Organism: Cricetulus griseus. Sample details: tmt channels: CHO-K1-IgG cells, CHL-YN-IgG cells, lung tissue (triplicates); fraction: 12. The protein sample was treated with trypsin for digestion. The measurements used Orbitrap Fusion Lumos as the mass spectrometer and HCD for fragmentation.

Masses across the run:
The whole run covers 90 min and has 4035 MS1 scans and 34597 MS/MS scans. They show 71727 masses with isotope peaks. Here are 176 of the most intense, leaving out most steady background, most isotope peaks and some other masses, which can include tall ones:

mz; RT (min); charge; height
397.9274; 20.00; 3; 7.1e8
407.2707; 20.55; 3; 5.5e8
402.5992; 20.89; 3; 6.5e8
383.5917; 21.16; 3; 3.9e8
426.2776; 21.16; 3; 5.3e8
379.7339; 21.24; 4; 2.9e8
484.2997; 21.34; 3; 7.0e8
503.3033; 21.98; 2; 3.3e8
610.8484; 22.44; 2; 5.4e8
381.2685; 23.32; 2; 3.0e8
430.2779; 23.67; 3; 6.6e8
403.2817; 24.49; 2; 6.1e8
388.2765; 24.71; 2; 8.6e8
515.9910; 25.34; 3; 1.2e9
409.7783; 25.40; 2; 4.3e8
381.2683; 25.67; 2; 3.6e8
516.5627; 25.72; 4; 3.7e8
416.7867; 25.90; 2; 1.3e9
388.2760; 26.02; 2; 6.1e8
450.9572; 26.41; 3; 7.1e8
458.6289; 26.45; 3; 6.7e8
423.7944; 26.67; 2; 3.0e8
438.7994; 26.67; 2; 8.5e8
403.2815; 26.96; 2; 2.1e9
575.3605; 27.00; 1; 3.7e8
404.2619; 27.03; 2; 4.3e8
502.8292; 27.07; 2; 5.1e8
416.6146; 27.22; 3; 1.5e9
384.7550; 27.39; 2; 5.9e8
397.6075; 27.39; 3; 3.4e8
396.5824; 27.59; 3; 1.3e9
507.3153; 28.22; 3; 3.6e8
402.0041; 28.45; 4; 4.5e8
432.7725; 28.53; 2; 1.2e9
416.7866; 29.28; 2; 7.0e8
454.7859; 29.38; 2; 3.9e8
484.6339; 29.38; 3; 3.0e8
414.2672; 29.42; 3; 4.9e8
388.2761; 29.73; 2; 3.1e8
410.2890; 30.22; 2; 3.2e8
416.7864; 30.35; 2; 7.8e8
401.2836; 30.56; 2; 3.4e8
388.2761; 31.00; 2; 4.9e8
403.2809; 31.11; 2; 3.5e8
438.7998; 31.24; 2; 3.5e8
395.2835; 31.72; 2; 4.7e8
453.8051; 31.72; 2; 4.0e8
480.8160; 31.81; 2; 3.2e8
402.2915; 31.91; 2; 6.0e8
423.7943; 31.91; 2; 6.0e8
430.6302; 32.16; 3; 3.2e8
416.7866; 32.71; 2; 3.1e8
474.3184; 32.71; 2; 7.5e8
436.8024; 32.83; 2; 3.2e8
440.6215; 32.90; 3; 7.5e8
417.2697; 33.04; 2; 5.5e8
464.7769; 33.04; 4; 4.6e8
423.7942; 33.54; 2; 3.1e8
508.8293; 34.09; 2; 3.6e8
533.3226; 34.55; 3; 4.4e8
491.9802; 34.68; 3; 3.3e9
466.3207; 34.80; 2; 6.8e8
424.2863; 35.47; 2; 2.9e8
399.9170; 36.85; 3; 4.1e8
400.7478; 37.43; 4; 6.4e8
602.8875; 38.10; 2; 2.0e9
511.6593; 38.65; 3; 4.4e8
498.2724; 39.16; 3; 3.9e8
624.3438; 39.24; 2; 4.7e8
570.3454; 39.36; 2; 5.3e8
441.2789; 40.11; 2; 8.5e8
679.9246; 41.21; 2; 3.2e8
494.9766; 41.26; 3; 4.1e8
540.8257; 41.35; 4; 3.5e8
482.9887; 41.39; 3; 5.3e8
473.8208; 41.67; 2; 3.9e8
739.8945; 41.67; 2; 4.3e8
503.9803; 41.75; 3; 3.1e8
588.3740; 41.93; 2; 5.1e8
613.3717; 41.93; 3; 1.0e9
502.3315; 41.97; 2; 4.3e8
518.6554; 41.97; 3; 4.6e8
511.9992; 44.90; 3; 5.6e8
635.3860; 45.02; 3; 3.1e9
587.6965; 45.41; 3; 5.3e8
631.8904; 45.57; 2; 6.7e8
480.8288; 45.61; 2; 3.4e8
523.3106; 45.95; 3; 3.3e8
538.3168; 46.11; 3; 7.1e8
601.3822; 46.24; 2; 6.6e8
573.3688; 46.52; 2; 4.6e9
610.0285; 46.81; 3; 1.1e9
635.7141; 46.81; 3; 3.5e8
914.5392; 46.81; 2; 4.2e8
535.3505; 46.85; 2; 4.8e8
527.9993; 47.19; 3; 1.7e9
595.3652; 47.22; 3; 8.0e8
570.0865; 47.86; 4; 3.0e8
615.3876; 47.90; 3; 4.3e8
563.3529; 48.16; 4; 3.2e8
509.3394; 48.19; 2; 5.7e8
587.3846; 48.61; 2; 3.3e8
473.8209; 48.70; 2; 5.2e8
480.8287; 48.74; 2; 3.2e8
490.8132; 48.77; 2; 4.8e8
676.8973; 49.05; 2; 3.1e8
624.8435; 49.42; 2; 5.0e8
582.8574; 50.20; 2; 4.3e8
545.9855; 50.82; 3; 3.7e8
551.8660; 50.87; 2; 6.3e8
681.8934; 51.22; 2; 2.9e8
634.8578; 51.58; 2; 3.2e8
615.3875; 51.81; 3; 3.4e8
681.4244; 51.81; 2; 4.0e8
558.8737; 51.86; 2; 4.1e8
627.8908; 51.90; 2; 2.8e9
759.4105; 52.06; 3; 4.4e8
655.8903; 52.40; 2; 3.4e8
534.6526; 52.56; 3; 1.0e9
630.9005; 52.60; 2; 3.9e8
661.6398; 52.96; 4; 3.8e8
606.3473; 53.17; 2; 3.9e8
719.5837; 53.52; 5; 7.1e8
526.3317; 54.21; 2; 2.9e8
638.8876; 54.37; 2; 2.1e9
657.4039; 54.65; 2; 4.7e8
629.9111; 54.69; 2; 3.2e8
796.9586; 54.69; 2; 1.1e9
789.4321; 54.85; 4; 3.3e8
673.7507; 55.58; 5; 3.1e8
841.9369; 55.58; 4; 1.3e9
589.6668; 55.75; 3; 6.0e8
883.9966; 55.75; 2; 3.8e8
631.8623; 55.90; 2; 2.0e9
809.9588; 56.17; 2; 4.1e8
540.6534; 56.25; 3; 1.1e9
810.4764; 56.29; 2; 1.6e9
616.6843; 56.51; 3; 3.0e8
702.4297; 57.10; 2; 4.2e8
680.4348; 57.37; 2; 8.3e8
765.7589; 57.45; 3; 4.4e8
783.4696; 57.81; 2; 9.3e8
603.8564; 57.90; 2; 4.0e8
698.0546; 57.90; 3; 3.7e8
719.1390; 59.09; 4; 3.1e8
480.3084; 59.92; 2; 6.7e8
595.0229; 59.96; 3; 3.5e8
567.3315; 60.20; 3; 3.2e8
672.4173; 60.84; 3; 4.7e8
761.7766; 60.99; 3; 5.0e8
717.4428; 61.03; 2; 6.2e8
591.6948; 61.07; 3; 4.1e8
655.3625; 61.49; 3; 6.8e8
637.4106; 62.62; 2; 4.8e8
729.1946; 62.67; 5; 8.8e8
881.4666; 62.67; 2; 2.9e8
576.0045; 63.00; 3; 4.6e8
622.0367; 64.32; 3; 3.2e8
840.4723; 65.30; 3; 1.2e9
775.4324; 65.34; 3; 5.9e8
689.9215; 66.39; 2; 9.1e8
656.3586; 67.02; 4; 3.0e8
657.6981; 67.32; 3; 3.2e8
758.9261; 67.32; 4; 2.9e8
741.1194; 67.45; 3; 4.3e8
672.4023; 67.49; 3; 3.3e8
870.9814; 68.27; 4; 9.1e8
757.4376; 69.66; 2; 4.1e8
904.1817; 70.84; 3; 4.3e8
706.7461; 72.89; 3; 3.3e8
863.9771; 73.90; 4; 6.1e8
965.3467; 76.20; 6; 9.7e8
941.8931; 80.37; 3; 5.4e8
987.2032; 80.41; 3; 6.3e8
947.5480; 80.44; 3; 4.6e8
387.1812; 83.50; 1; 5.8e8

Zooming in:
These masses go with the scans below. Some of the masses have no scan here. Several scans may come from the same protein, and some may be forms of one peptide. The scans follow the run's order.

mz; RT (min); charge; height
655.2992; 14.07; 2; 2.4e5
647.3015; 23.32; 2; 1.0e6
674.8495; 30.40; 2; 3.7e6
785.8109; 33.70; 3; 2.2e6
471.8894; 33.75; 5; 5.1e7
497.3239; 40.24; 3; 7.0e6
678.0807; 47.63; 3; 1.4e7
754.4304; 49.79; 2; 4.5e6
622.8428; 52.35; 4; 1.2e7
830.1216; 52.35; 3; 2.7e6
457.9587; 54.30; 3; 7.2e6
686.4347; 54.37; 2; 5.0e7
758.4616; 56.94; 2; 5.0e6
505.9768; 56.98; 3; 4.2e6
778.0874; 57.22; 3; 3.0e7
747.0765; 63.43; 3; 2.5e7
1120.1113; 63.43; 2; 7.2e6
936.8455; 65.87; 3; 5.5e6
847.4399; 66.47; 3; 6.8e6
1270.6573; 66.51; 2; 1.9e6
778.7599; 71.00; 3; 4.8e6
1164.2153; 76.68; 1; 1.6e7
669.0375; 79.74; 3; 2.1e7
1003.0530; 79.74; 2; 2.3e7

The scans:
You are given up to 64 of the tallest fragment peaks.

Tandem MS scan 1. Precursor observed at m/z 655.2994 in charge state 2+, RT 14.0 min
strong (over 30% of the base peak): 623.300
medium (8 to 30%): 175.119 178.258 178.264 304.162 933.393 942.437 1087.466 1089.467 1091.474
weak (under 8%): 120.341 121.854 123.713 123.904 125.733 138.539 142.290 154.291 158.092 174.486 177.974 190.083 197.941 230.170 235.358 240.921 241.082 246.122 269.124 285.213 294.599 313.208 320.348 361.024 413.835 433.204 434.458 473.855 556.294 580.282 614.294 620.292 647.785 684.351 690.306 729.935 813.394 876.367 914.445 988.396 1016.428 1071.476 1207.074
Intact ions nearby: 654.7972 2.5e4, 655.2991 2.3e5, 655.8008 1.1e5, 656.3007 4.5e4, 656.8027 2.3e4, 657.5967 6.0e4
Assignment: [+229.1629]-M[+15.9949]GGEQEEER
Posterior probability: 0.99
Source protein: Nuclear migration protein nudC (Nudc, A0A061IEW1)
Annotated peaks: y1-NH3 (158.092), y1 (175.119), tag ion (230.170), y2 (304.162), y3 (433.204), b4-CH4SO (556.294), b4 (620.292), prec-CH4SO^2+ (623.300), b5-CH4SO (684.351), y5 (690.306), b6-CH4SO (813.394), y7 (876.367), y8 (933.393), b7-CH4SO (942.437), b8-CH4SO (1071.476)

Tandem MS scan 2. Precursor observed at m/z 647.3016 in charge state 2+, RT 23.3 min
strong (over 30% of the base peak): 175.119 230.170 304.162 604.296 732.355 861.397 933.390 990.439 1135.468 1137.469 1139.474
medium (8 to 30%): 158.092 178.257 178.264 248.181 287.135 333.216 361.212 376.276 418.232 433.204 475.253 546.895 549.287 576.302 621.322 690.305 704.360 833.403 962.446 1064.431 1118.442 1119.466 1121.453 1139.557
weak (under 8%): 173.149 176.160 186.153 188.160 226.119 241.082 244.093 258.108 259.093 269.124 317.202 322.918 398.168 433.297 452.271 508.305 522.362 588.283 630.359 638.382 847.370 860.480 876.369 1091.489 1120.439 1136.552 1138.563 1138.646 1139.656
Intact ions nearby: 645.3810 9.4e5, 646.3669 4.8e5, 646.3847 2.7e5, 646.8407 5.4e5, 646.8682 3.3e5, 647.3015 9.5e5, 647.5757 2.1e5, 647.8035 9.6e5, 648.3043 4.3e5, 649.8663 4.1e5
Relative to scan 1, this peptide measures about 16.00 Da lighter. Shared peaks include scan 1's y1, y2, y3, y5, y7 and y8. Shifted by that mass: that scan's b4 to 604.296.
Assignment: [+229.1629]-MGGEQEEER
Posterior probability: 0.99
Source protein: Nuclear migration protein nudC (Nudc, A0A061IEW1)
Annotated peaks: y1-NH3 (158.092), y1 (175.119), tag ion (230.170), internal GGE (244.093), y2-NH3 (287.135), y2 (304.162), a1 (333.216), b1 (361.212), b2 (418.232), y3 (433.204), b3 (475.253), a4 (576.302), b4 (604.296), y5 (690.305), a5 (704.360), b5 (732.355), a6 (833.403), b6 (861.397), y7 (876.369), y8 (933.390), a7 (962.446), b7 (990.439)

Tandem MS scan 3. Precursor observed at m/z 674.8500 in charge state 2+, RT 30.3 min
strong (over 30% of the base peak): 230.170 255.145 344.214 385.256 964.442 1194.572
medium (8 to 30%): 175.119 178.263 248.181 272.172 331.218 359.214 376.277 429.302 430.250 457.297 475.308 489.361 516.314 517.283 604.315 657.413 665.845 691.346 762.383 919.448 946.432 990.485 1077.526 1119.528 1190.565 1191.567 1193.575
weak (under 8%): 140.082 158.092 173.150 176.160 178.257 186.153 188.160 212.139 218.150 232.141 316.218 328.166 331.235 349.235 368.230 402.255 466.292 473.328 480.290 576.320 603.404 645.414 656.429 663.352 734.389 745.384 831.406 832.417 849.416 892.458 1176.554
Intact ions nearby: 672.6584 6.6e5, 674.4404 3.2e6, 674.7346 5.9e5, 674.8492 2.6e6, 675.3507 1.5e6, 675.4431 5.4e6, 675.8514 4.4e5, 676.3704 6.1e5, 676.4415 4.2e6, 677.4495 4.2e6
Assignment: [+229.1629]-EASSSASDLPR
Posterior probability: 0.99
Source protein: 2-aminoethanethiol dioxygenase (A0A8C2LD26)
Annotated peaks: y1-NH3 (158.092), y1 (175.119), tag ion (230.170), y2-NH3 (255.145), y2 (272.172), a1 (331.218), b1 (359.214), y3-NH3 (368.230), y3 (385.256), a2 (402.255), b2 (430.250), b3 (517.283), a4 (576.320), b4 (604.315), a5 (663.352), prec-H2O^2+ (665.845), b5 (691.346), a6 (734.389), y7 (745.384), b6 (762.383), b7-H2O (831.406), y8 (832.417), b7 (849.416), y9 (919.448), b8-H2O (946.432), b8 (964.442), y10 (990.485), b9 (1077.526)

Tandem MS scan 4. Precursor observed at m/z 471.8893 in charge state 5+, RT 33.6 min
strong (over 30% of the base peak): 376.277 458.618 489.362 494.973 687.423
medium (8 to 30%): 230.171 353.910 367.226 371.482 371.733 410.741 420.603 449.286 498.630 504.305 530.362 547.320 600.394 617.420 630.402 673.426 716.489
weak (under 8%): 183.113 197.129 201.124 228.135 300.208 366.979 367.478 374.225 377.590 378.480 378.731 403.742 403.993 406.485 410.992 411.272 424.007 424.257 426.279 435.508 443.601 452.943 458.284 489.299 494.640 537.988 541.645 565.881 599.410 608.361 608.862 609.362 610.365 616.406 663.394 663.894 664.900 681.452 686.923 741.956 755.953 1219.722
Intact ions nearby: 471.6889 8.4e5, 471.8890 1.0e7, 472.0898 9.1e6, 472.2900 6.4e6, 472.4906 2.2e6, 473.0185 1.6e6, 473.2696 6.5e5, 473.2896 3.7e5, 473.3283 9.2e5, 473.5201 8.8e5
Assignment: [+229.1629]-K[+229.1629]K[+229.1629]DAENHEVQLK[+229.1629]
Posterior probability: 0.99
Source protein: Nuclear migration protein nudC (Nudc, A0A061IEW1)
Annotated peaks: internal VQ (228.135), tag ion (230.171), b3^3+ (353.910), y1 (376.277), b4^3+ (377.590), b5^3+ (420.603), b6^3+ (458.618), y2 (489.362), b7^3+ (504.305), b3^2+ (530.362), b8^3+ (547.320), b4^2+ (565.881), y3-H2O (599.410), y3-NH3 (600.394), y3 (617.420), b5^2+ (630.402), b6^2+ (687.423), y4 (716.489), b7^2+ (755.953)

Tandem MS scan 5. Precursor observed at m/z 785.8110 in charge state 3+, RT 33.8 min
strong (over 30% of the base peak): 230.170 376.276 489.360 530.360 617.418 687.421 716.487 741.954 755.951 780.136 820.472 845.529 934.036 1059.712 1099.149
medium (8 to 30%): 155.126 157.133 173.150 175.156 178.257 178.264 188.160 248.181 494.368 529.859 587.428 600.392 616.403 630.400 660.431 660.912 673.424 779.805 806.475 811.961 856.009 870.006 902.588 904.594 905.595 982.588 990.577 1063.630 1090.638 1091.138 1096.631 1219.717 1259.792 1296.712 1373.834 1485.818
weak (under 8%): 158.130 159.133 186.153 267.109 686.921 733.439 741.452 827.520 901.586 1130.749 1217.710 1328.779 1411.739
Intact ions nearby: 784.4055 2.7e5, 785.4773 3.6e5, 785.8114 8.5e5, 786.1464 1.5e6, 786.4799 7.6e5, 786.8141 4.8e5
The same neutral mass as scan 4, at another charge and at about the same time. Shared peaks include that scan's b3^2+, b5^2+, b6^2+, b7^2+, y1, y2, y3 and y4.
Assignment: [+229.1629]-K[+229.1629]K[+229.1629]DAENHEVQLK[+229.1629]
Posterior probability: 0.99
Source protein: Nuclear migration protein nudC (Nudc, A0A061IEW1)
Annotated peaks: tag ion (230.170), internal HE (267.109), y1 (376.276), y2 (489.360), b3^2+ (530.360), b1 (587.428), y3-NH3 (600.392), y3 (617.418), b5^2+ (630.400), b6^2+ (687.421), y4 (716.487), b7^2+ (755.951), prec-H2O^3+ (779.805), prec-NH3^3+ (780.136), b8-NH3^2+ (811.961), b8^2+ (820.472), y5-H2O (827.520), y5 (845.529), b9^2+ (870.006), b10^2+ (934.036), y6 (982.588), b11^2+ (990.577), b3 (1059.712), y7 (1096.631), b4 (1130.749), b5 (1259.792), y9 (1296.712), b6 (1373.834), y10 (1411.739)

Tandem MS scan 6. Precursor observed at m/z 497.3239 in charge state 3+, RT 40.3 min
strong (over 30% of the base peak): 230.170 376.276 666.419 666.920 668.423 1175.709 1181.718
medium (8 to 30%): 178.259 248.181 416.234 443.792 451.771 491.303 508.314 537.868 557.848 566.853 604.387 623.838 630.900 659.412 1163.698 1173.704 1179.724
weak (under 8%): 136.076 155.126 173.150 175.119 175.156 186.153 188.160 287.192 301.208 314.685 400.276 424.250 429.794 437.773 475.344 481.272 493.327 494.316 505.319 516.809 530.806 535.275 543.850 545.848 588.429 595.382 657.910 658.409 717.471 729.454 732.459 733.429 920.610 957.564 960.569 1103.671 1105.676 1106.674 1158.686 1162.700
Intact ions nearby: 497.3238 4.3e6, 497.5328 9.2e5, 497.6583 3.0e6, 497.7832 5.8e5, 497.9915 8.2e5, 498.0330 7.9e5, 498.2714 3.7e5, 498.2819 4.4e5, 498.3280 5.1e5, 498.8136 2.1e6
Assignment: [+229.1629]-GLK[+229.1629]EVEK[+229.1629]
Posterior probability: 0.85
Lower-ranked matches: another sequence or form (0.15)
Source protein: Creatine kinase U-type, mitochondrial (Ckmt1b, G3H0U9)
Annotated peaks: tag ion (230.170), b1 (287.192), y1 (376.276), b2 (400.276), b4^2+ (443.792), b5^2+ (493.327), y2 (505.319), y5^2+ (545.848), b6^2+ (557.848), y3 (604.387), y4 (733.429)

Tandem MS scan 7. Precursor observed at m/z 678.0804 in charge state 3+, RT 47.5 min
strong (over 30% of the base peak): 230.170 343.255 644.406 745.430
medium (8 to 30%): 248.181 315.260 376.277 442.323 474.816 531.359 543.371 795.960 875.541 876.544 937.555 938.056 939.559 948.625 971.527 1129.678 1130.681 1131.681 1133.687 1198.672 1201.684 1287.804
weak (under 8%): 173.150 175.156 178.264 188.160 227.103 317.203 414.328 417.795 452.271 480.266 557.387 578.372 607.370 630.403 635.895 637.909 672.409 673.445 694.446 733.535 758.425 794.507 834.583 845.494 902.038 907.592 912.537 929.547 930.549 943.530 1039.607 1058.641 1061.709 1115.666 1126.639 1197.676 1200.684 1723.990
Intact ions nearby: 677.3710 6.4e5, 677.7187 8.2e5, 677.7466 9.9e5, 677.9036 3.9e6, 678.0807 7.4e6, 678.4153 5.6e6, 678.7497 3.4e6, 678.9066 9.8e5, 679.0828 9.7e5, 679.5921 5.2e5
Assignment: [+229.1629]-LVTSDPEINTK[+229.1629]K[+229.1629]
Posterior probability: 0.99
Source protein: Nuclear migration protein nudC (Nudc, A0A061IEW1)
Annotated peaks: internal PE (227.103), tag ion (230.170), a1 (315.260), b1 (343.255), y1 (376.277), a2 (414.328), y3^2+ (417.795), b2 (442.323), y4^2+ (474.816), y5^2+ (531.359), b3 (543.371), b4 (630.403), y7-NH3^2+ (635.895), y7^2+ (644.406), prec-NH3^3+ (672.409), y2 (733.535), b5 (745.430), y10^2+ (795.960), y3 (834.583), y11^2+ (845.494), internal PEINTK[+229.1629] (912.537), a7 (943.530), y4 (948.625), b7 (971.527), y5 (1061.709), y7 (1287.804)

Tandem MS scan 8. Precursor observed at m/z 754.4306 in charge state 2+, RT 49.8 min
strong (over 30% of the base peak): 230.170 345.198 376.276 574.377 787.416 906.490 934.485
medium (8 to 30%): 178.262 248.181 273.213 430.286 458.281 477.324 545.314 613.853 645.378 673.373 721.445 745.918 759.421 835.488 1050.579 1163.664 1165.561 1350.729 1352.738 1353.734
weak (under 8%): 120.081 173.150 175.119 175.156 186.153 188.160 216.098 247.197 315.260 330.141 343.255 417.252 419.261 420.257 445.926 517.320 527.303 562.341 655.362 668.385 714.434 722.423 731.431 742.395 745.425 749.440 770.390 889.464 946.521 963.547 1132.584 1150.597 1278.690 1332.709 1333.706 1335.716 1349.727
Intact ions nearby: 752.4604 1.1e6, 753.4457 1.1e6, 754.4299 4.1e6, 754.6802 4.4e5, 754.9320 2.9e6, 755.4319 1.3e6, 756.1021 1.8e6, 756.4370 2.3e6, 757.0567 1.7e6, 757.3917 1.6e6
Assignment: [+229.1629]-DISQNFPTK[+229.1629]
Posterior probability: 0.99
Source protein: UDP-glucose:glycoprotein glucosyltransferase 1 (Uggt1, A0A9J7EYJ7)
Annotated peaks: immonium F (120.081), internal SQ (216.098), tag ion (230.170), internal SQN (330.141), b1 (345.198), y1 (376.276), a2 (430.286), b2 (458.281), y2 (477.324), a3 (517.320), b3-H2O (527.303), b3 (545.314), y3 (574.377), a4 (645.378), b4-H2O (655.362), b4 (673.373), y4 (721.445), prec-H2O^2+ (745.425), prec-NH3^2+ (745.918), a5 (759.421), b5-NH3 (770.390), b5 (787.416), y5 (835.488), a6 (906.490), b6 (934.485), y6-NH3 (946.521), y6 (963.547), y7 (1050.579), b8 (1132.584), y8 (1163.664)

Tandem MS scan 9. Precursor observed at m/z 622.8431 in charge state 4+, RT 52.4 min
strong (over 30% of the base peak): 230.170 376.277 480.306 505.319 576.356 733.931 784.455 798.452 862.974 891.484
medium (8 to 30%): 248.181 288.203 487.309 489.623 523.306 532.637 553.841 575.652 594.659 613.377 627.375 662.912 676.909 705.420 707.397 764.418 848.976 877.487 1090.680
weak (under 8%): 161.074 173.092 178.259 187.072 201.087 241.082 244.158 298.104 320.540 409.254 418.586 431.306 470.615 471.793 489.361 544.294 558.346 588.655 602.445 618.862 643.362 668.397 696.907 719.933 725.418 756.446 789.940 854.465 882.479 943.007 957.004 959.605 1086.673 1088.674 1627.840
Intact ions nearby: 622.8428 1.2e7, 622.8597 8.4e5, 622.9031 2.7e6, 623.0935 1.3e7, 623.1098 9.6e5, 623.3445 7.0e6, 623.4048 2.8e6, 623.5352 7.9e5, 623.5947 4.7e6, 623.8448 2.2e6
Assignment: [+229.1629]-RK[+229.1629]TDFFVGGEEGMAEK[+229.1629]
Posterior probability: 0.99
Source protein: Nuclear migration protein nudC (Nudc, A0A061IEW1)
Annotated peaks: internal AE-CO (173.092), internal GE (187.072), internal AE (201.087), tag ion (230.170), y2-H2O^2+ (244.158), b4^3+ (320.540), y1 (376.277), b6^3+ (418.586), b8^3+ (470.615), b4-NH3^2+ (471.793), b4^2+ (480.306), y2-H2O (487.309), b9^3+ (489.623), y2 (505.319), b10^3+ (532.637), b5^2+ (553.841), y3-H2O (558.346), b11^3+ (575.652), y3 (576.356), b12^3+ (594.659), b6-NH3^2+ (618.862), b6^2+ (627.375), b7-NH3^2+ (668.397), b7^2+ (676.909), b8-NH3^2+ (696.907), b8^2+ (705.420), y4 (707.397), b9-NH3^2+ (725.418), b9^2+ (733.931), y5 (764.418), b10-NH3^2+ (789.940), b10^2+ (798.452), b11-NH3^2+ (854.465), b11^2+ (862.974), b12-H2O^2+ (882.479), b12^2+ (891.484), b13^2+ (957.004), b4 (959.605)

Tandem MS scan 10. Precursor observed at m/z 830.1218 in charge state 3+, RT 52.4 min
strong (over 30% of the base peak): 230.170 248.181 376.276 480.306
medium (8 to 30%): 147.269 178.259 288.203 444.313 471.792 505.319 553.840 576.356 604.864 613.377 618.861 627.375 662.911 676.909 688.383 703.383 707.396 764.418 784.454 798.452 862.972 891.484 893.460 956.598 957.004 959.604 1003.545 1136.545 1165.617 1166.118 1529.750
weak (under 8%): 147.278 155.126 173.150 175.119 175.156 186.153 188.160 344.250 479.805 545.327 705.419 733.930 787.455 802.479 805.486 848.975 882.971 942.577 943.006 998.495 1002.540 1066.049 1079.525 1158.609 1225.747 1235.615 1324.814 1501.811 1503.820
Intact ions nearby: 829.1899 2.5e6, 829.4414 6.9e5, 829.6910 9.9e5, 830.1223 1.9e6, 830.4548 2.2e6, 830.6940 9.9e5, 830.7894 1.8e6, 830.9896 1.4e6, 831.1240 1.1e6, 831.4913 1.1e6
The same neutral mass as scan 9, at another charge and at about the same time. Shared peaks include that scan's b11^2+, b12^2+, b13^2+, y1, y2, y3, y4 and y5.
Assignment: [+229.1629]-RK[+229.1629]TDFFVGGEEGMAEK[+229.1629]
Posterior probability: 0.99
Source protein: Nuclear migration protein nudC (Nudc, A0A061IEW1)
Annotated peaks: tag ion (230.170), y1 (376.276), b4-NH3^2+ (471.792), b4^2+ (480.306), y2 (505.319), b5-NH3^2+ (545.327), b5^2+ (553.840), y3 (576.356), b6-NH3^2+ (618.861), b6^2+ (627.375), b7^2+ (676.909), b8^2+ (705.419), y4 (707.396), b9^2+ (733.930), y5 (764.418), b10^2+ (798.452), b11^2+ (862.972), b12-NH3^2+ (882.971), b12^2+ (891.484), y6 (893.460), b4-NH3 (942.577), b13^2+ (957.004), b4 (959.604), y8 (1079.525), y9 (1136.545), y10 (1235.615), y12 (1529.750)

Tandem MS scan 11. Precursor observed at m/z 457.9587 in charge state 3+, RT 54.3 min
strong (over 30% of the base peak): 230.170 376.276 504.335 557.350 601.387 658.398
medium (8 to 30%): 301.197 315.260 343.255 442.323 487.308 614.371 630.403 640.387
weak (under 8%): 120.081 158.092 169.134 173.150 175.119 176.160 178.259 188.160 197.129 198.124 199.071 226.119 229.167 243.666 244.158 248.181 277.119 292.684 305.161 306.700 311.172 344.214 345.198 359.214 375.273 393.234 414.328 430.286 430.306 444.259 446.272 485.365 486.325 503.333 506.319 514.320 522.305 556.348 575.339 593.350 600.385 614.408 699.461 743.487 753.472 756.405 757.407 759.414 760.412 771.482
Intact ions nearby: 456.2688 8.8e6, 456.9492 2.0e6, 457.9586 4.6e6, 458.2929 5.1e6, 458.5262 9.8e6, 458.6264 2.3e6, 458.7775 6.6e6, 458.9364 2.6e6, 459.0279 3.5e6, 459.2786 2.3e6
Assignment: [+229.1629]-LVDTLPQK[+229.1629]
Posterior probability: 0.99
Source protein: Uteroglobin (Scgb1a1, A0A061IBM0)
Annotated peaks: internal PQ-CO (198.124), internal PQ (226.119), tag ion (230.170), y2-NH3^2+ (244.158), y3-NH3^2+ (292.684), y3^2+ (301.197), a1 (315.260), b1 (343.255), y1 (376.276), a2 (414.328), b2 (442.323), y2-H2O (486.325), y2-NH3 (487.308), y2 (504.335), b3 (557.350), y3 (601.387), a4 (630.403), b4-H2O (640.387), b4 (658.398), a5 (743.487), b5-H2O (753.472), b5 (771.482)

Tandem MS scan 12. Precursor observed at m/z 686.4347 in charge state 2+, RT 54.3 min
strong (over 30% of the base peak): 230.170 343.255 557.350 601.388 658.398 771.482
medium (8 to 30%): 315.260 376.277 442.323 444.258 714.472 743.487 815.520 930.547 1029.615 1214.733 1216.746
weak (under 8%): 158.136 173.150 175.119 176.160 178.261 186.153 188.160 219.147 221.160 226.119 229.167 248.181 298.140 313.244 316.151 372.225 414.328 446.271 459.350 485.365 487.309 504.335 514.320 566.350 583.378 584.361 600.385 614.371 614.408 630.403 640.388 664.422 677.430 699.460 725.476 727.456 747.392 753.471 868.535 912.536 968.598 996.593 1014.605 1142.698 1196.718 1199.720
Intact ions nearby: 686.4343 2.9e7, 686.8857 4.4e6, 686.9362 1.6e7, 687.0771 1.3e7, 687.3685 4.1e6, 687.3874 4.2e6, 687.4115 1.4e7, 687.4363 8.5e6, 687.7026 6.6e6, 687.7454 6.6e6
The same neutral mass as scan 11, in a different charge state and at about the same time. Shared peaks include that scan's b1, b2, b3, b4, b5, y1, y2 and y3.
Assignment: [+229.1629]-LVDTLPQK[+229.1629]
Posterior probability: 0.99
Source protein: Uteroglobin (Scgb1a1, A0A061IBM0)
Annotated peaks: internal PQ (226.119), tag ion (230.170), internal VDT-H2O (298.140), a1 (315.260), internal VDT (316.151), b1 (343.255), y1 (376.277), a2 (414.328), b2 (442.323), y2-NH3 (487.309), y2 (504.335), b3 (557.350), y3-H2O (583.378), y3-NH3 (584.361), y3 (601.388), a4 (630.403), b4-H2O (640.388), b4 (658.398), prec-H2O^2+ (677.430), y4 (714.472), a5 (743.487), b5-H2O (753.471), b5 (771.482), y5 (815.520), b6 (868.535), y6-H2O (912.536), y6 (930.547), a7 (968.598), b7 (996.593), y7 (1029.615)

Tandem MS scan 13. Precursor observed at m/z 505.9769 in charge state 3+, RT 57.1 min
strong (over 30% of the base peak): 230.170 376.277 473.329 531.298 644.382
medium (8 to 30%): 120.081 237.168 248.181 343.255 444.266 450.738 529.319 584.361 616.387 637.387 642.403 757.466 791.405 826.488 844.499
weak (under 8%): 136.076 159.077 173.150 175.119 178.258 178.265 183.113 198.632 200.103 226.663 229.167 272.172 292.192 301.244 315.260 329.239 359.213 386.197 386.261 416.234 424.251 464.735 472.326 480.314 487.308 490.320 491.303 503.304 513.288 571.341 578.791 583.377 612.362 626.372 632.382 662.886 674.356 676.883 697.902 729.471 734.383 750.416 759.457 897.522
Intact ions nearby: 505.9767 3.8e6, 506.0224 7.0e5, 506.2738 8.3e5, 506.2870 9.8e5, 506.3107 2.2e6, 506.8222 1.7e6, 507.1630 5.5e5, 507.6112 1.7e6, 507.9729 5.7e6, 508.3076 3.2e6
Assignment: [+229.1629]-VDSLLSAQPK[+229.1629]
Posterior probability: 0.99
Source protein: UDP-glucose:glycoprotein glucosyltransferase 1 (Uggt1, A0A9J7EYJ7)
Annotated peaks: internal SA (159.077), internal AQ (200.103), tag ion (230.170), y2^2+ (237.168), a1 (301.244), b1 (329.239), y1 (376.277), b2 (444.266), y2 (473.329), a3 (503.304), b3-H2O (513.288), b3 (531.298), y3-H2O (583.377), y3-NH3 (584.361), a4 (616.387), b4-H2O (626.372), b4 (644.382), a5 (729.471), b5 (757.466), y5 (759.457), b6-H2O (826.488), b6 (844.499), b7-H2O (897.522)

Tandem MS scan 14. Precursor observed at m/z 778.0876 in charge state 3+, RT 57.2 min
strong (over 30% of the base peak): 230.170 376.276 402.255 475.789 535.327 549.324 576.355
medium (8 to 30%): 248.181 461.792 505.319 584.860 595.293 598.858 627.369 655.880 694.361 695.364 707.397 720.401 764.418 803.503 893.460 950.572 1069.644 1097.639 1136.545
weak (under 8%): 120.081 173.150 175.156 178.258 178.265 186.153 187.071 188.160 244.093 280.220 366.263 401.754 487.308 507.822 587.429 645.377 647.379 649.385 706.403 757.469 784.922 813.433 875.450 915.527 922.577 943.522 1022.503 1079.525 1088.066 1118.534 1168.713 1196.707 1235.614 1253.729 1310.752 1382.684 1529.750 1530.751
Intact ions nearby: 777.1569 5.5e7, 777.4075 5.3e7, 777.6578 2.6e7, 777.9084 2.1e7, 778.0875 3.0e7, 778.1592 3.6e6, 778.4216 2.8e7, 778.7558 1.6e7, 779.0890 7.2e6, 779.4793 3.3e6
Compared with scan 9, this peptide measures about 156.10 Da lighter. The peaks in common include scan 9's y1, y2, y3, y4 and y5. Moved by the same mass, divided by the ion's charge: scan 9's b4 to 803.503 (b3 here), b4^2+ to 402.255 (b3^2+ here), b5^2+ to 475.789 (b4^2+ here), b6^2+ to 549.324 (b5^2+ here), b7^2+ to 598.858 (b6^2+ here).
Assignment: [+229.1629]-K[+229.1629]TDFFVGGEEGMAEK[+229.1629]
Posterior probability: 0.99
Source protein: Nuclear migration protein nudC (Nudc, A0A061IEW1)
Annotated peaks: immonium F (120.081), internal GE (187.071), tag ion (230.170), internal GGE (244.093), y1 (376.276), b3^2+ (402.255), b4^2+ (475.789), y2-H2O (487.308), y2 (505.319), b5^2+ (549.324), y3 (576.355), b1 (587.429), b6^2+ (598.858), b7^2+ (627.369), b8^2+ (655.880), y4 (707.397), b9^2+ (720.401), y5 (764.418), b10^2+ (784.922), b3 (803.503), b11^2+ (813.433), y6-H2O (875.450), y6 (893.460), a4 (922.577), b4 (950.572), y7 (1022.503), a5 (1069.644), y8 (1079.525), b5 (1097.639), y9-H2O (1118.534), y9 (1136.545), a6 (1168.713), b6 (1196.707), y10 (1235.614), b7 (1253.729), b8 (1310.752), y11 (1382.684), y12 (1529.750), y12 isotope (1530.751)

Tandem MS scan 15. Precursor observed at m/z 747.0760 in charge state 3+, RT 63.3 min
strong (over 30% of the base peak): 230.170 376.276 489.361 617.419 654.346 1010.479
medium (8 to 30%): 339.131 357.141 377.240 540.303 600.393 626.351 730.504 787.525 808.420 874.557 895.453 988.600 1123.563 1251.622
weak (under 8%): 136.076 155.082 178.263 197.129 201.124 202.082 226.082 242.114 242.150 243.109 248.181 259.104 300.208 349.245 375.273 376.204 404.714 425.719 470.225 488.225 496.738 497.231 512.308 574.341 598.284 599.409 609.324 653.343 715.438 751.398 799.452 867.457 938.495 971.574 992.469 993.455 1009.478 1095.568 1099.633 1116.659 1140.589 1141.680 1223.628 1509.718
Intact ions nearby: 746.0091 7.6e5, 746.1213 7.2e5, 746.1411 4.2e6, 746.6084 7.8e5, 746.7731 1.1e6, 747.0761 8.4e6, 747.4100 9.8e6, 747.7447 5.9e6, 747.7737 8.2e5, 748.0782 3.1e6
Assignment: [+229.1629]-FYNPGSDLQNSGIQLK[+229.1629]
Posterior probability: 0.99
Source protein: Uteroglobin (Scgb1a1, A0A061IBM0)
Annotated peaks: immonium Y (136.076), internal PG (155.082), internal NS (202.082), tag ion (230.170), internal PGS (242.114), internal LQ (242.150), internal QN (243.109), internal NSG (259.104), a1 (349.245), internal PGSD (357.141), y1 (376.276), b1 (377.240), internal PGSDL (470.225), y2 (489.361), a2 (512.308), b2 (540.303), internal PGSDLQ (598.284), y3-H2O (599.409), y3-NH3 (600.393), y3 (617.419), a3 (626.351), b3 (654.346), y4 (730.504), b4 (751.398), y5 (787.525), b5 (808.420), a6 (867.457), y6 (874.557), b6 (895.453), y7-NH3 (971.574), y7 (988.600), b7-H2O (992.469), b7-NH3 (993.455), b7 (1010.479), a8 (1095.568), y8-NH3 (1099.633), y8 (1116.659), b8 (1123.563), a9 (1223.628), b9 (1251.622), b12 (1509.718)

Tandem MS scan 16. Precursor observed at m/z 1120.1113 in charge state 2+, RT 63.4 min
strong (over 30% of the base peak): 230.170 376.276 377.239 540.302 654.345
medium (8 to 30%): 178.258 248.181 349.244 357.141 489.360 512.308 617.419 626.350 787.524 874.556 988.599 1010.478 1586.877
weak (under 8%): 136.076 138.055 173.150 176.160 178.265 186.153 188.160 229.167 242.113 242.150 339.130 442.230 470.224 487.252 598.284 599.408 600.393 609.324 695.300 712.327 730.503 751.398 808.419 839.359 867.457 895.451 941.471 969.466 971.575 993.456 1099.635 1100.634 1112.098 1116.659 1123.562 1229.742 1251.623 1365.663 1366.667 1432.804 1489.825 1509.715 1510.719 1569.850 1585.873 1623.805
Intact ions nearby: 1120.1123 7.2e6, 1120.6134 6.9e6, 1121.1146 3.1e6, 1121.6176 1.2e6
The same neutral mass as scan 15, at another charge and at about the same time. Recurring here: scan 15's y1, y2, y3, y4, y5, y6, y7 and y8.
Assignment: [+229.1629]-FYNPGSDLQNSGIQLK[+229.1629]
Posterior probability: 0.99
Source protein: Uteroglobin (Scgb1a1, A0A061IBM0)
Annotated peaks: immonium Y (136.076), tag ion (230.170), internal PGS (242.113), internal LQ (242.150), a1 (349.244), internal PGSD (357.141), y1 (376.276), b1 (377.239), internal PGSDL (470.224), y2 (489.360), a2 (512.308), b2 (540.302), internal PGSDLQ (598.284), y3-H2O (599.408), y3-NH3 (600.393), y3 (617.419), a3 (626.350), b3 (654.345), y4 (730.503), b4 (751.398), y5 (787.524), b5 (808.419), a6 (867.457), y6 (874.556), b6 (895.451), y7-NH3 (971.575), y7 (988.599), b7-NH3 (993.456), b7 (1010.478), y8-NH3 (1099.635), y8-NH3 isotope (1100.634), y8 (1116.659), b8 (1123.562), y9 (1229.742), b9 (1251.623), b10 (1365.663), b12 (1509.715), y13 (1585.873)

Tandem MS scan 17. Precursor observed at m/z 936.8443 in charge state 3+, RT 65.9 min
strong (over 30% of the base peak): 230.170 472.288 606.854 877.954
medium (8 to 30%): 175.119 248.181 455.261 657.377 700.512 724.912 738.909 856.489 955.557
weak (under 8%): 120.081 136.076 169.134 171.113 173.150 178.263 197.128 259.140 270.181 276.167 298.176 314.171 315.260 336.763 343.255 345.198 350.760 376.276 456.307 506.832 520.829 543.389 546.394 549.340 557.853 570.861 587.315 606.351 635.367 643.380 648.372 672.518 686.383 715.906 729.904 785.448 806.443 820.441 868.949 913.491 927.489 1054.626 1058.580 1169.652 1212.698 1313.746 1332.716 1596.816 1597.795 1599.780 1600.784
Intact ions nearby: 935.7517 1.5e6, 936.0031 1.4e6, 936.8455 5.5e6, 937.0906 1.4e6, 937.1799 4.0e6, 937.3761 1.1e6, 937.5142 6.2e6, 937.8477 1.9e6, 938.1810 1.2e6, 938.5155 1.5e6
Assignment: [+229.1629]-LK[+229.1629]PNEGDTYYDVVAVVDPVTR
Posterior probability: 0.99
Source protein: UDP-glucose:glycoprotein glucosyltransferase 1 (Uggt1, A0A9J7EYJ7)
Annotated peaks: immonium Y (136.076), internal PV-CO (169.134), internal VA (171.113), y1 (175.119), internal PV (197.128), tag ion (230.170), y2-NH3 (259.140), internal VVA (270.181), y2 (276.167), internal PVT (298.176), internal DVV (314.171), a1 (315.260), b1 (343.255), b2^2+ (350.760), y4-NH3 (455.261), b4^2+ (456.307), y4 (472.288), b5^2+ (520.829), b6^2+ (549.340), y5 (587.315), b7^2+ (606.854), b8-H2O^2+ (648.372), b8^2+ (657.377), a2 (672.518), y6 (686.383), b2 (700.512), b9-H2O^2+ (729.904), b9^2+ (738.909), y7 (785.448), b10^2+ (820.441), y8 (856.489), b11-H2O^2+ (868.949), b11^2+ (877.954), b12^2+ (927.489), y9 (955.557), y10 (1054.626), y11 (1169.652), b7 (1212.698), b8 (1313.746), y12 (1332.716), y14 (1596.816)

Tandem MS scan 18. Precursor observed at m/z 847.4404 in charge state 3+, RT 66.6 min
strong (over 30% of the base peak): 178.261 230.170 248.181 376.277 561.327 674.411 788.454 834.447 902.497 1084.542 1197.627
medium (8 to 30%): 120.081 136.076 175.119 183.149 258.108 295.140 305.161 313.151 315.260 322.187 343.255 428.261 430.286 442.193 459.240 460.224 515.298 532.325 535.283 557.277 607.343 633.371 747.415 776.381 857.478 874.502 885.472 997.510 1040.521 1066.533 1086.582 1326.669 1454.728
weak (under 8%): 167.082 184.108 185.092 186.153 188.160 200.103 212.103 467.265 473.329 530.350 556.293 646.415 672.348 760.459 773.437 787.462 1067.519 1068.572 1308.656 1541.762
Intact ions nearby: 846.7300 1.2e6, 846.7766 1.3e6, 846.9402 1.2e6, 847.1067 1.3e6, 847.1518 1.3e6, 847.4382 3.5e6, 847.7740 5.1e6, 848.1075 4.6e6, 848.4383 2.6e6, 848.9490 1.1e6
Assignment: [+229.1629]-ISMINNPSQEISYSNTPIFR
Posterior probability: 0.99
Source protein: UDP-glucose:glycoprotein glucosyltransferase 1 (Uggt1, A0A9J7EYJ7)
Annotated peaks: immonium F (120.081), immonium Y (136.076), internal PS-H2O (167.082), y1 (175.119), internal NP-CO (184.108), internal PS (185.092), internal NP (212.103), tag ion (230.170), internal QE (258.108), internal PSQ-H2O (295.140), y2-NH3 (305.161), internal PSQ (313.151), a1 (315.260), y2 (322.187), b1 (343.255), b2 (430.286), internal PSQE (442.193), y4-NH3 (515.298), y4 (532.325), b3 (561.327), y5 (633.371), a4 (646.415), b4 (674.411), y6 (747.415), a5 (760.459), b5 (788.454), y7 (834.447), a6 (874.502), b6-NH3 (885.472), b6 (902.497), y8 (997.510), y9-H2O (1066.533), y9-NH3 (1067.519), b8-H2O (1068.572), y9 (1084.542), b8 (1086.582), y10 (1197.627), y11-H2O (1308.656), y11 (1326.669), y12 (1454.728), y13 (1541.762)

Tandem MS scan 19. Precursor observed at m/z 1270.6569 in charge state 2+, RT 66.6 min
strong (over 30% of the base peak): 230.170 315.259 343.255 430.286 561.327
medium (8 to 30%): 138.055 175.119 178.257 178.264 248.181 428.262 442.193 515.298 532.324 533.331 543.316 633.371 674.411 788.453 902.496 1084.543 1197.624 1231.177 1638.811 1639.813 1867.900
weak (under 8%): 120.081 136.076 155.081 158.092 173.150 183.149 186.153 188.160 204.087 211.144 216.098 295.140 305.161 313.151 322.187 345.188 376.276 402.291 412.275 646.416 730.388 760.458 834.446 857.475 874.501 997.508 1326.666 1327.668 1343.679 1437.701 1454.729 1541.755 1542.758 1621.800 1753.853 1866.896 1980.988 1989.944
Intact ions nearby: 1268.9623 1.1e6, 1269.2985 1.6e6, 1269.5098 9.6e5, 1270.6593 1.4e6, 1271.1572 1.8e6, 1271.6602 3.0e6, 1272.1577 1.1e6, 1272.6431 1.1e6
The same neutral mass as scan 18, in a different charge state and at about the same time. Recurring here: scan 18's y5, y7, y8, y9, y10, y11, y12 and y13.
Assignment: [+229.1629]-ISMINNPSQEISYSNTPIFR
Posterior probability: 0.99
Source protein: UDP-glucose:glycoprotein glucosyltransferase 1 (Uggt1, A0A9J7EYJ7)
Annotated peaks: immonium F (120.081), immonium Y (136.076), y1-NH3 (158.092), y1 (175.119), internal PI-CO (183.149), internal PI (211.144), internal SQ (216.098), tag ion (230.170), internal PSQ-H2O (295.140), y2-NH3 (305.161), internal PSQ (313.151), a1 (315.259), y2 (322.187), b1 (343.255), a2 (402.291), b2-H2O (412.275), b2 (430.286), internal PSQE (442.193), y4-NH3 (515.298), y4 (532.324), a3 (533.331), b3-H2O (543.316), b3 (561.327), y5 (633.371), a4 (646.416), b4 (674.411), y6-NH3 (730.388), a5 (760.458), b5 (788.453), y7 (834.446), a6 (874.501), b6 (902.496), y8 (997.508), y9 (1084.543), y10 (1197.624), y11 (1326.666), y11 isotope (1327.668), b10 (1343.679), y12-NH3 (1437.701), y12 (1454.729), y13 (1541.755), y13 isotope (1542.758), y14 (1638.811), y16 (1866.896), y16 isotope (1867.900)

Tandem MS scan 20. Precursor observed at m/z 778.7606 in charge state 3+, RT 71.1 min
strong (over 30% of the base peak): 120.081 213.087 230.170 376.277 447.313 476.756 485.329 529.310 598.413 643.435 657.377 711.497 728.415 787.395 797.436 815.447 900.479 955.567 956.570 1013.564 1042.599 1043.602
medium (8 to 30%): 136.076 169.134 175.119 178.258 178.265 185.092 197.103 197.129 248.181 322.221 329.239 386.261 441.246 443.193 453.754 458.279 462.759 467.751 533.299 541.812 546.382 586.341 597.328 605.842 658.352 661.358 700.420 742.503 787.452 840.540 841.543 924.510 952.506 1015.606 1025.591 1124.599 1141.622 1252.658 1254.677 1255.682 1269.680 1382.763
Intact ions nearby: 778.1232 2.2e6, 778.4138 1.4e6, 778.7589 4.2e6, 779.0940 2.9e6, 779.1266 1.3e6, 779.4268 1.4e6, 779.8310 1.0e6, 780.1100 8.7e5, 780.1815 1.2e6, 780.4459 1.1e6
Assignment: [+229.1629]-LDQAASHLQQLIEEAPSVR
Posterior probability: 0.99
Source protein: General transcription factor IIH subunit 4 (H671_1g3175, A0A061IKW4)
Annotated peaks: y1 (175.119), internal PS (185.092), tag ion (230.170), y4-NH3 (441.246), b2 (458.279), b7-H2O^2+ (467.751), b7^2+ (476.756), y5 (529.310), b8^2+ (533.299), b3 (586.341), b9^2+ (597.328), b4 (657.377), y6 (658.352), b10^2+ (661.358), a5 (700.420), b5 (728.415), y7 (787.395), a6 (787.452), b6-H2O (797.436), b6 (815.447), y8 (900.479), a7 (924.510), b7 (952.506), y9 (1013.564), y10-NH3 (1124.599), y10 (1141.622), y11-NH3 (1252.658), y11 (1269.680), y12 (1382.763)

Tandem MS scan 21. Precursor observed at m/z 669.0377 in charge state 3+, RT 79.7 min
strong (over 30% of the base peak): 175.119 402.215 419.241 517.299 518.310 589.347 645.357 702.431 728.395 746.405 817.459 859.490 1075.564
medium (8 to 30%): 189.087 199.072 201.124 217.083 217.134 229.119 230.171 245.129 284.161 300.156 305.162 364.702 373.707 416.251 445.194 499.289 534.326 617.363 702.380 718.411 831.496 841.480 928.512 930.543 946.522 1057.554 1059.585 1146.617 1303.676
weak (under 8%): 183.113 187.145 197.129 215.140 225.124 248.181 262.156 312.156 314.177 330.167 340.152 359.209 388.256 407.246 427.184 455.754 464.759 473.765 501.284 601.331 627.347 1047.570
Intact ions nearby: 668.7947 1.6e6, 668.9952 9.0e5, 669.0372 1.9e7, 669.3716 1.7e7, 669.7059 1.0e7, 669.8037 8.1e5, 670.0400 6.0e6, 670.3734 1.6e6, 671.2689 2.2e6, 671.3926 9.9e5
Assignment: [+229.1629]-WTQTLSELDLAVPFR
Posterior probability: 0.99
Source protein: Nuclear migration protein nudC (Nudc, A0A061IEW1)
Annotated peaks: y1 (175.119), internal LS-H2O (183.113), internal TL-CO (187.145), internal SE-CO (189.087), internal VP (197.129), internal SE-H2O (199.072), internal LS (201.124), internal TL (215.140), internal SE (217.083), internal PF-CO (217.134), internal LD (229.119), tag ion (230.171), internal PF (245.129), internal DLA (300.156), y2-NH3 (305.162), internal LSE-H2O (312.156), internal LSE (330.167), a1 (388.256), y3-NH3 (402.215), b1 (416.251), y3 (419.241), internal SELD (445.194), b2-H2O (499.289), y4-NH3 (501.284), b2 (517.299), y4 (518.310), y5 (589.347), a3 (617.363), b3-H2O (627.347), b3 (645.357), y6 (702.431), a4 (718.411), b4-H2O (728.395), b4 (746.405), y7 (817.459), a5 (831.496), b5-H2O (841.480), b5 (859.490), b6-H2O (928.512), y8 (930.543), b6 (946.522), a7 (1047.570), b7-H2O (1057.554), y9 (1059.585), b7 (1075.564), y10 (1146.617), b9 (1303.676)

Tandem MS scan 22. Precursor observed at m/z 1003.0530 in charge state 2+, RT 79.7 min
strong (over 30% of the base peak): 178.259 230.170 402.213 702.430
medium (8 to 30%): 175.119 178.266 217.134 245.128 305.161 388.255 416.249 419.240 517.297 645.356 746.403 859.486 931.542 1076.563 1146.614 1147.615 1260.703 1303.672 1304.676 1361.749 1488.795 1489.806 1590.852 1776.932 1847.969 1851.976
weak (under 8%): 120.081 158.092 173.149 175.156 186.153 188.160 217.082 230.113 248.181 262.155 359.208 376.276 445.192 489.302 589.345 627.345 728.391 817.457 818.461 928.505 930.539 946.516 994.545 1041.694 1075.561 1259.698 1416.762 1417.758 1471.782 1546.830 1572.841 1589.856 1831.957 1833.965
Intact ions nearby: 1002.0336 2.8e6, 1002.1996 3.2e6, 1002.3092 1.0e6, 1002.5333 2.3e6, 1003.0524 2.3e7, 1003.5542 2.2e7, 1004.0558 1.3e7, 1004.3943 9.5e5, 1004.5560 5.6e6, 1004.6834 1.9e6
The same neutral mass as scan 21, at another charge and at about the same time. Shared peaks include that scan's b9, y1, y3, y5, y6, y7, y8 and y10.
Assignment: [+229.1629]-WTQTLSELDLAVPFR
Posterior probability: 0.99
Source protein: Nuclear migration protein nudC (Nudc, A0A061IEW1)
Annotated peaks: immonium F (120.081), y1-NH3 (158.092), y1 (175.119), internal SE (217.082), internal PF-CO (217.134), internal TQ (230.113), tag ion (230.170), internal PF (245.128), y2-NH3 (305.161), a1 (388.255), y3-NH3 (402.213), b1 (416.249), y3 (419.240), internal SELD (445.192), a2 (489.302), b2 (517.297), y5 (589.345), b3-H2O (627.345), b3 (645.356), y6 (702.430), b4-H2O (728.391), b4 (746.403), y7 (817.457), y7 isotope (818.461), b5 (859.486), b6-H2O (928.505), y8 (930.539), b6 (946.516), prec-NH3^2+ (994.545), b7 (1075.561), y10 (1146.614), y10 isotope (1147.615), y11 (1259.698), b9 (1303.672), b9 isotope (1304.676), b10 (1416.762), b10 isotope (1417.758), y13-NH3 (1471.782), y13 (1488.795), y13 isotope (1489.806), y14 (1589.856)

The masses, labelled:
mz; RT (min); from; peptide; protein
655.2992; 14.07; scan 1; [+229.1629]-M[+15.9949]GGEQEEER; Nudc
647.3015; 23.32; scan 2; [+229.1629]-MGGEQEEER; Nudc
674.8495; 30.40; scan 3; [+229.1629]-EASSSASDLPR; 2-aminoethanethiol dioxygenase (A0A8C2LD26)
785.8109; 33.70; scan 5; [+229.1629]-K[+229.1629]K[+229.1629]DAENHEVQLK[+229.1629]; Nudc
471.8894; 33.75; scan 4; [+229.1629]-K[+229.1629]K[+229.1629]DAENHEVQLK[+229.1629]; Nudc
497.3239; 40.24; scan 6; [+229.1629]-GLK[+229.1629]EVEK[+229.1629]; Ckmt1b
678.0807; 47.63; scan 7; [+229.1629]-LVTSDPEINTK[+229.1629]K[+229.1629]; Nudc
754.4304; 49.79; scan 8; [+229.1629]-DISQNFPTK[+229.1629]; Uggt1
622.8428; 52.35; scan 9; [+229.1629]-RK[+229.1629]TDFFVGGEEGMAEK[+229.1629]; Nudc
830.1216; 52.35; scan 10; [+229.1629]-RK[+229.1629]TDFFVGGEEGMAEK[+229.1629]; Nudc
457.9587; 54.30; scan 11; [+229.1629]-LVDTLPQK[+229.1629]; Scgb1a1
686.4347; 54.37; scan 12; [+229.1629]-LVDTLPQK[+229.1629]; Scgb1a1
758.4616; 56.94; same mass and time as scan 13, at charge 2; [+229.1629]-VDSLLSAQPK[+229.1629]; Uggt1
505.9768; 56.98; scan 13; [+229.1629]-VDSLLSAQPK[+229.1629]; Uggt1
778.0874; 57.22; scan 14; [+229.1629]-K[+229.1629]TDFFVGGEEGMAEK[+229.1629]; Nudc
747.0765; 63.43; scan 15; [+229.1629]-FYNPGSDLQNSGIQLK[+229.1629]; Scgb1a1
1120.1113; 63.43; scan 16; [+229.1629]-FYNPGSDLQNSGIQLK[+229.1629]; Scgb1a1
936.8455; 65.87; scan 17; [+229.1629]-LK[+229.1629]PNEGDTYYDVVAVVDPVTR; Uggt1
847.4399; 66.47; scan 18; [+229.1629]-ISMINNPSQEISYSNTPIFR; Uggt1
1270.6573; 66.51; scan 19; [+229.1629]-ISMINNPSQEISYSNTPIFR; Uggt1
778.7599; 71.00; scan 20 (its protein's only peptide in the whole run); [+229.1629]-LDQAASHLQQLIEEAPSVR; General transcription factor IIH subunit 4 (A0A061IKW4) (rests on one peptide)
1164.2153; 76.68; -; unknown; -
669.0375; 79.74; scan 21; [+229.1629]-WTQTLSELDLAVPFR; Nudc
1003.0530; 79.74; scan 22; [+229.1629]-WTQTLSELDLAVPFR; Nudc

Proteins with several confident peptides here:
- Scans 1, 2, 4, 5, 7, 9, 10, 14, 21 and 22: 6 peptides of Nuclear migration protein nudC (Nudc, A0A061IEW1). These scans cover residues 1-9, 38-53, 122-133, 174-188 and 257-268 of its 331 residues.
- Scans 8, 13, 17, 18 and 19: 4 peptides of UDP-glucose:glycoprotein glucosyltransferase 1 (Uggt1, A0A9J7EYJ7). These scans cover residues 358-366, 803-822, 960-969 and 988-1008 of its 1555 residues.
- Scans 11, 12, 15 and 16: 2 peptides of Uteroglobin (Scgb1a1, A0A061IBM0). These scans cover residues 48-63 and 65-72 of its 96 residues.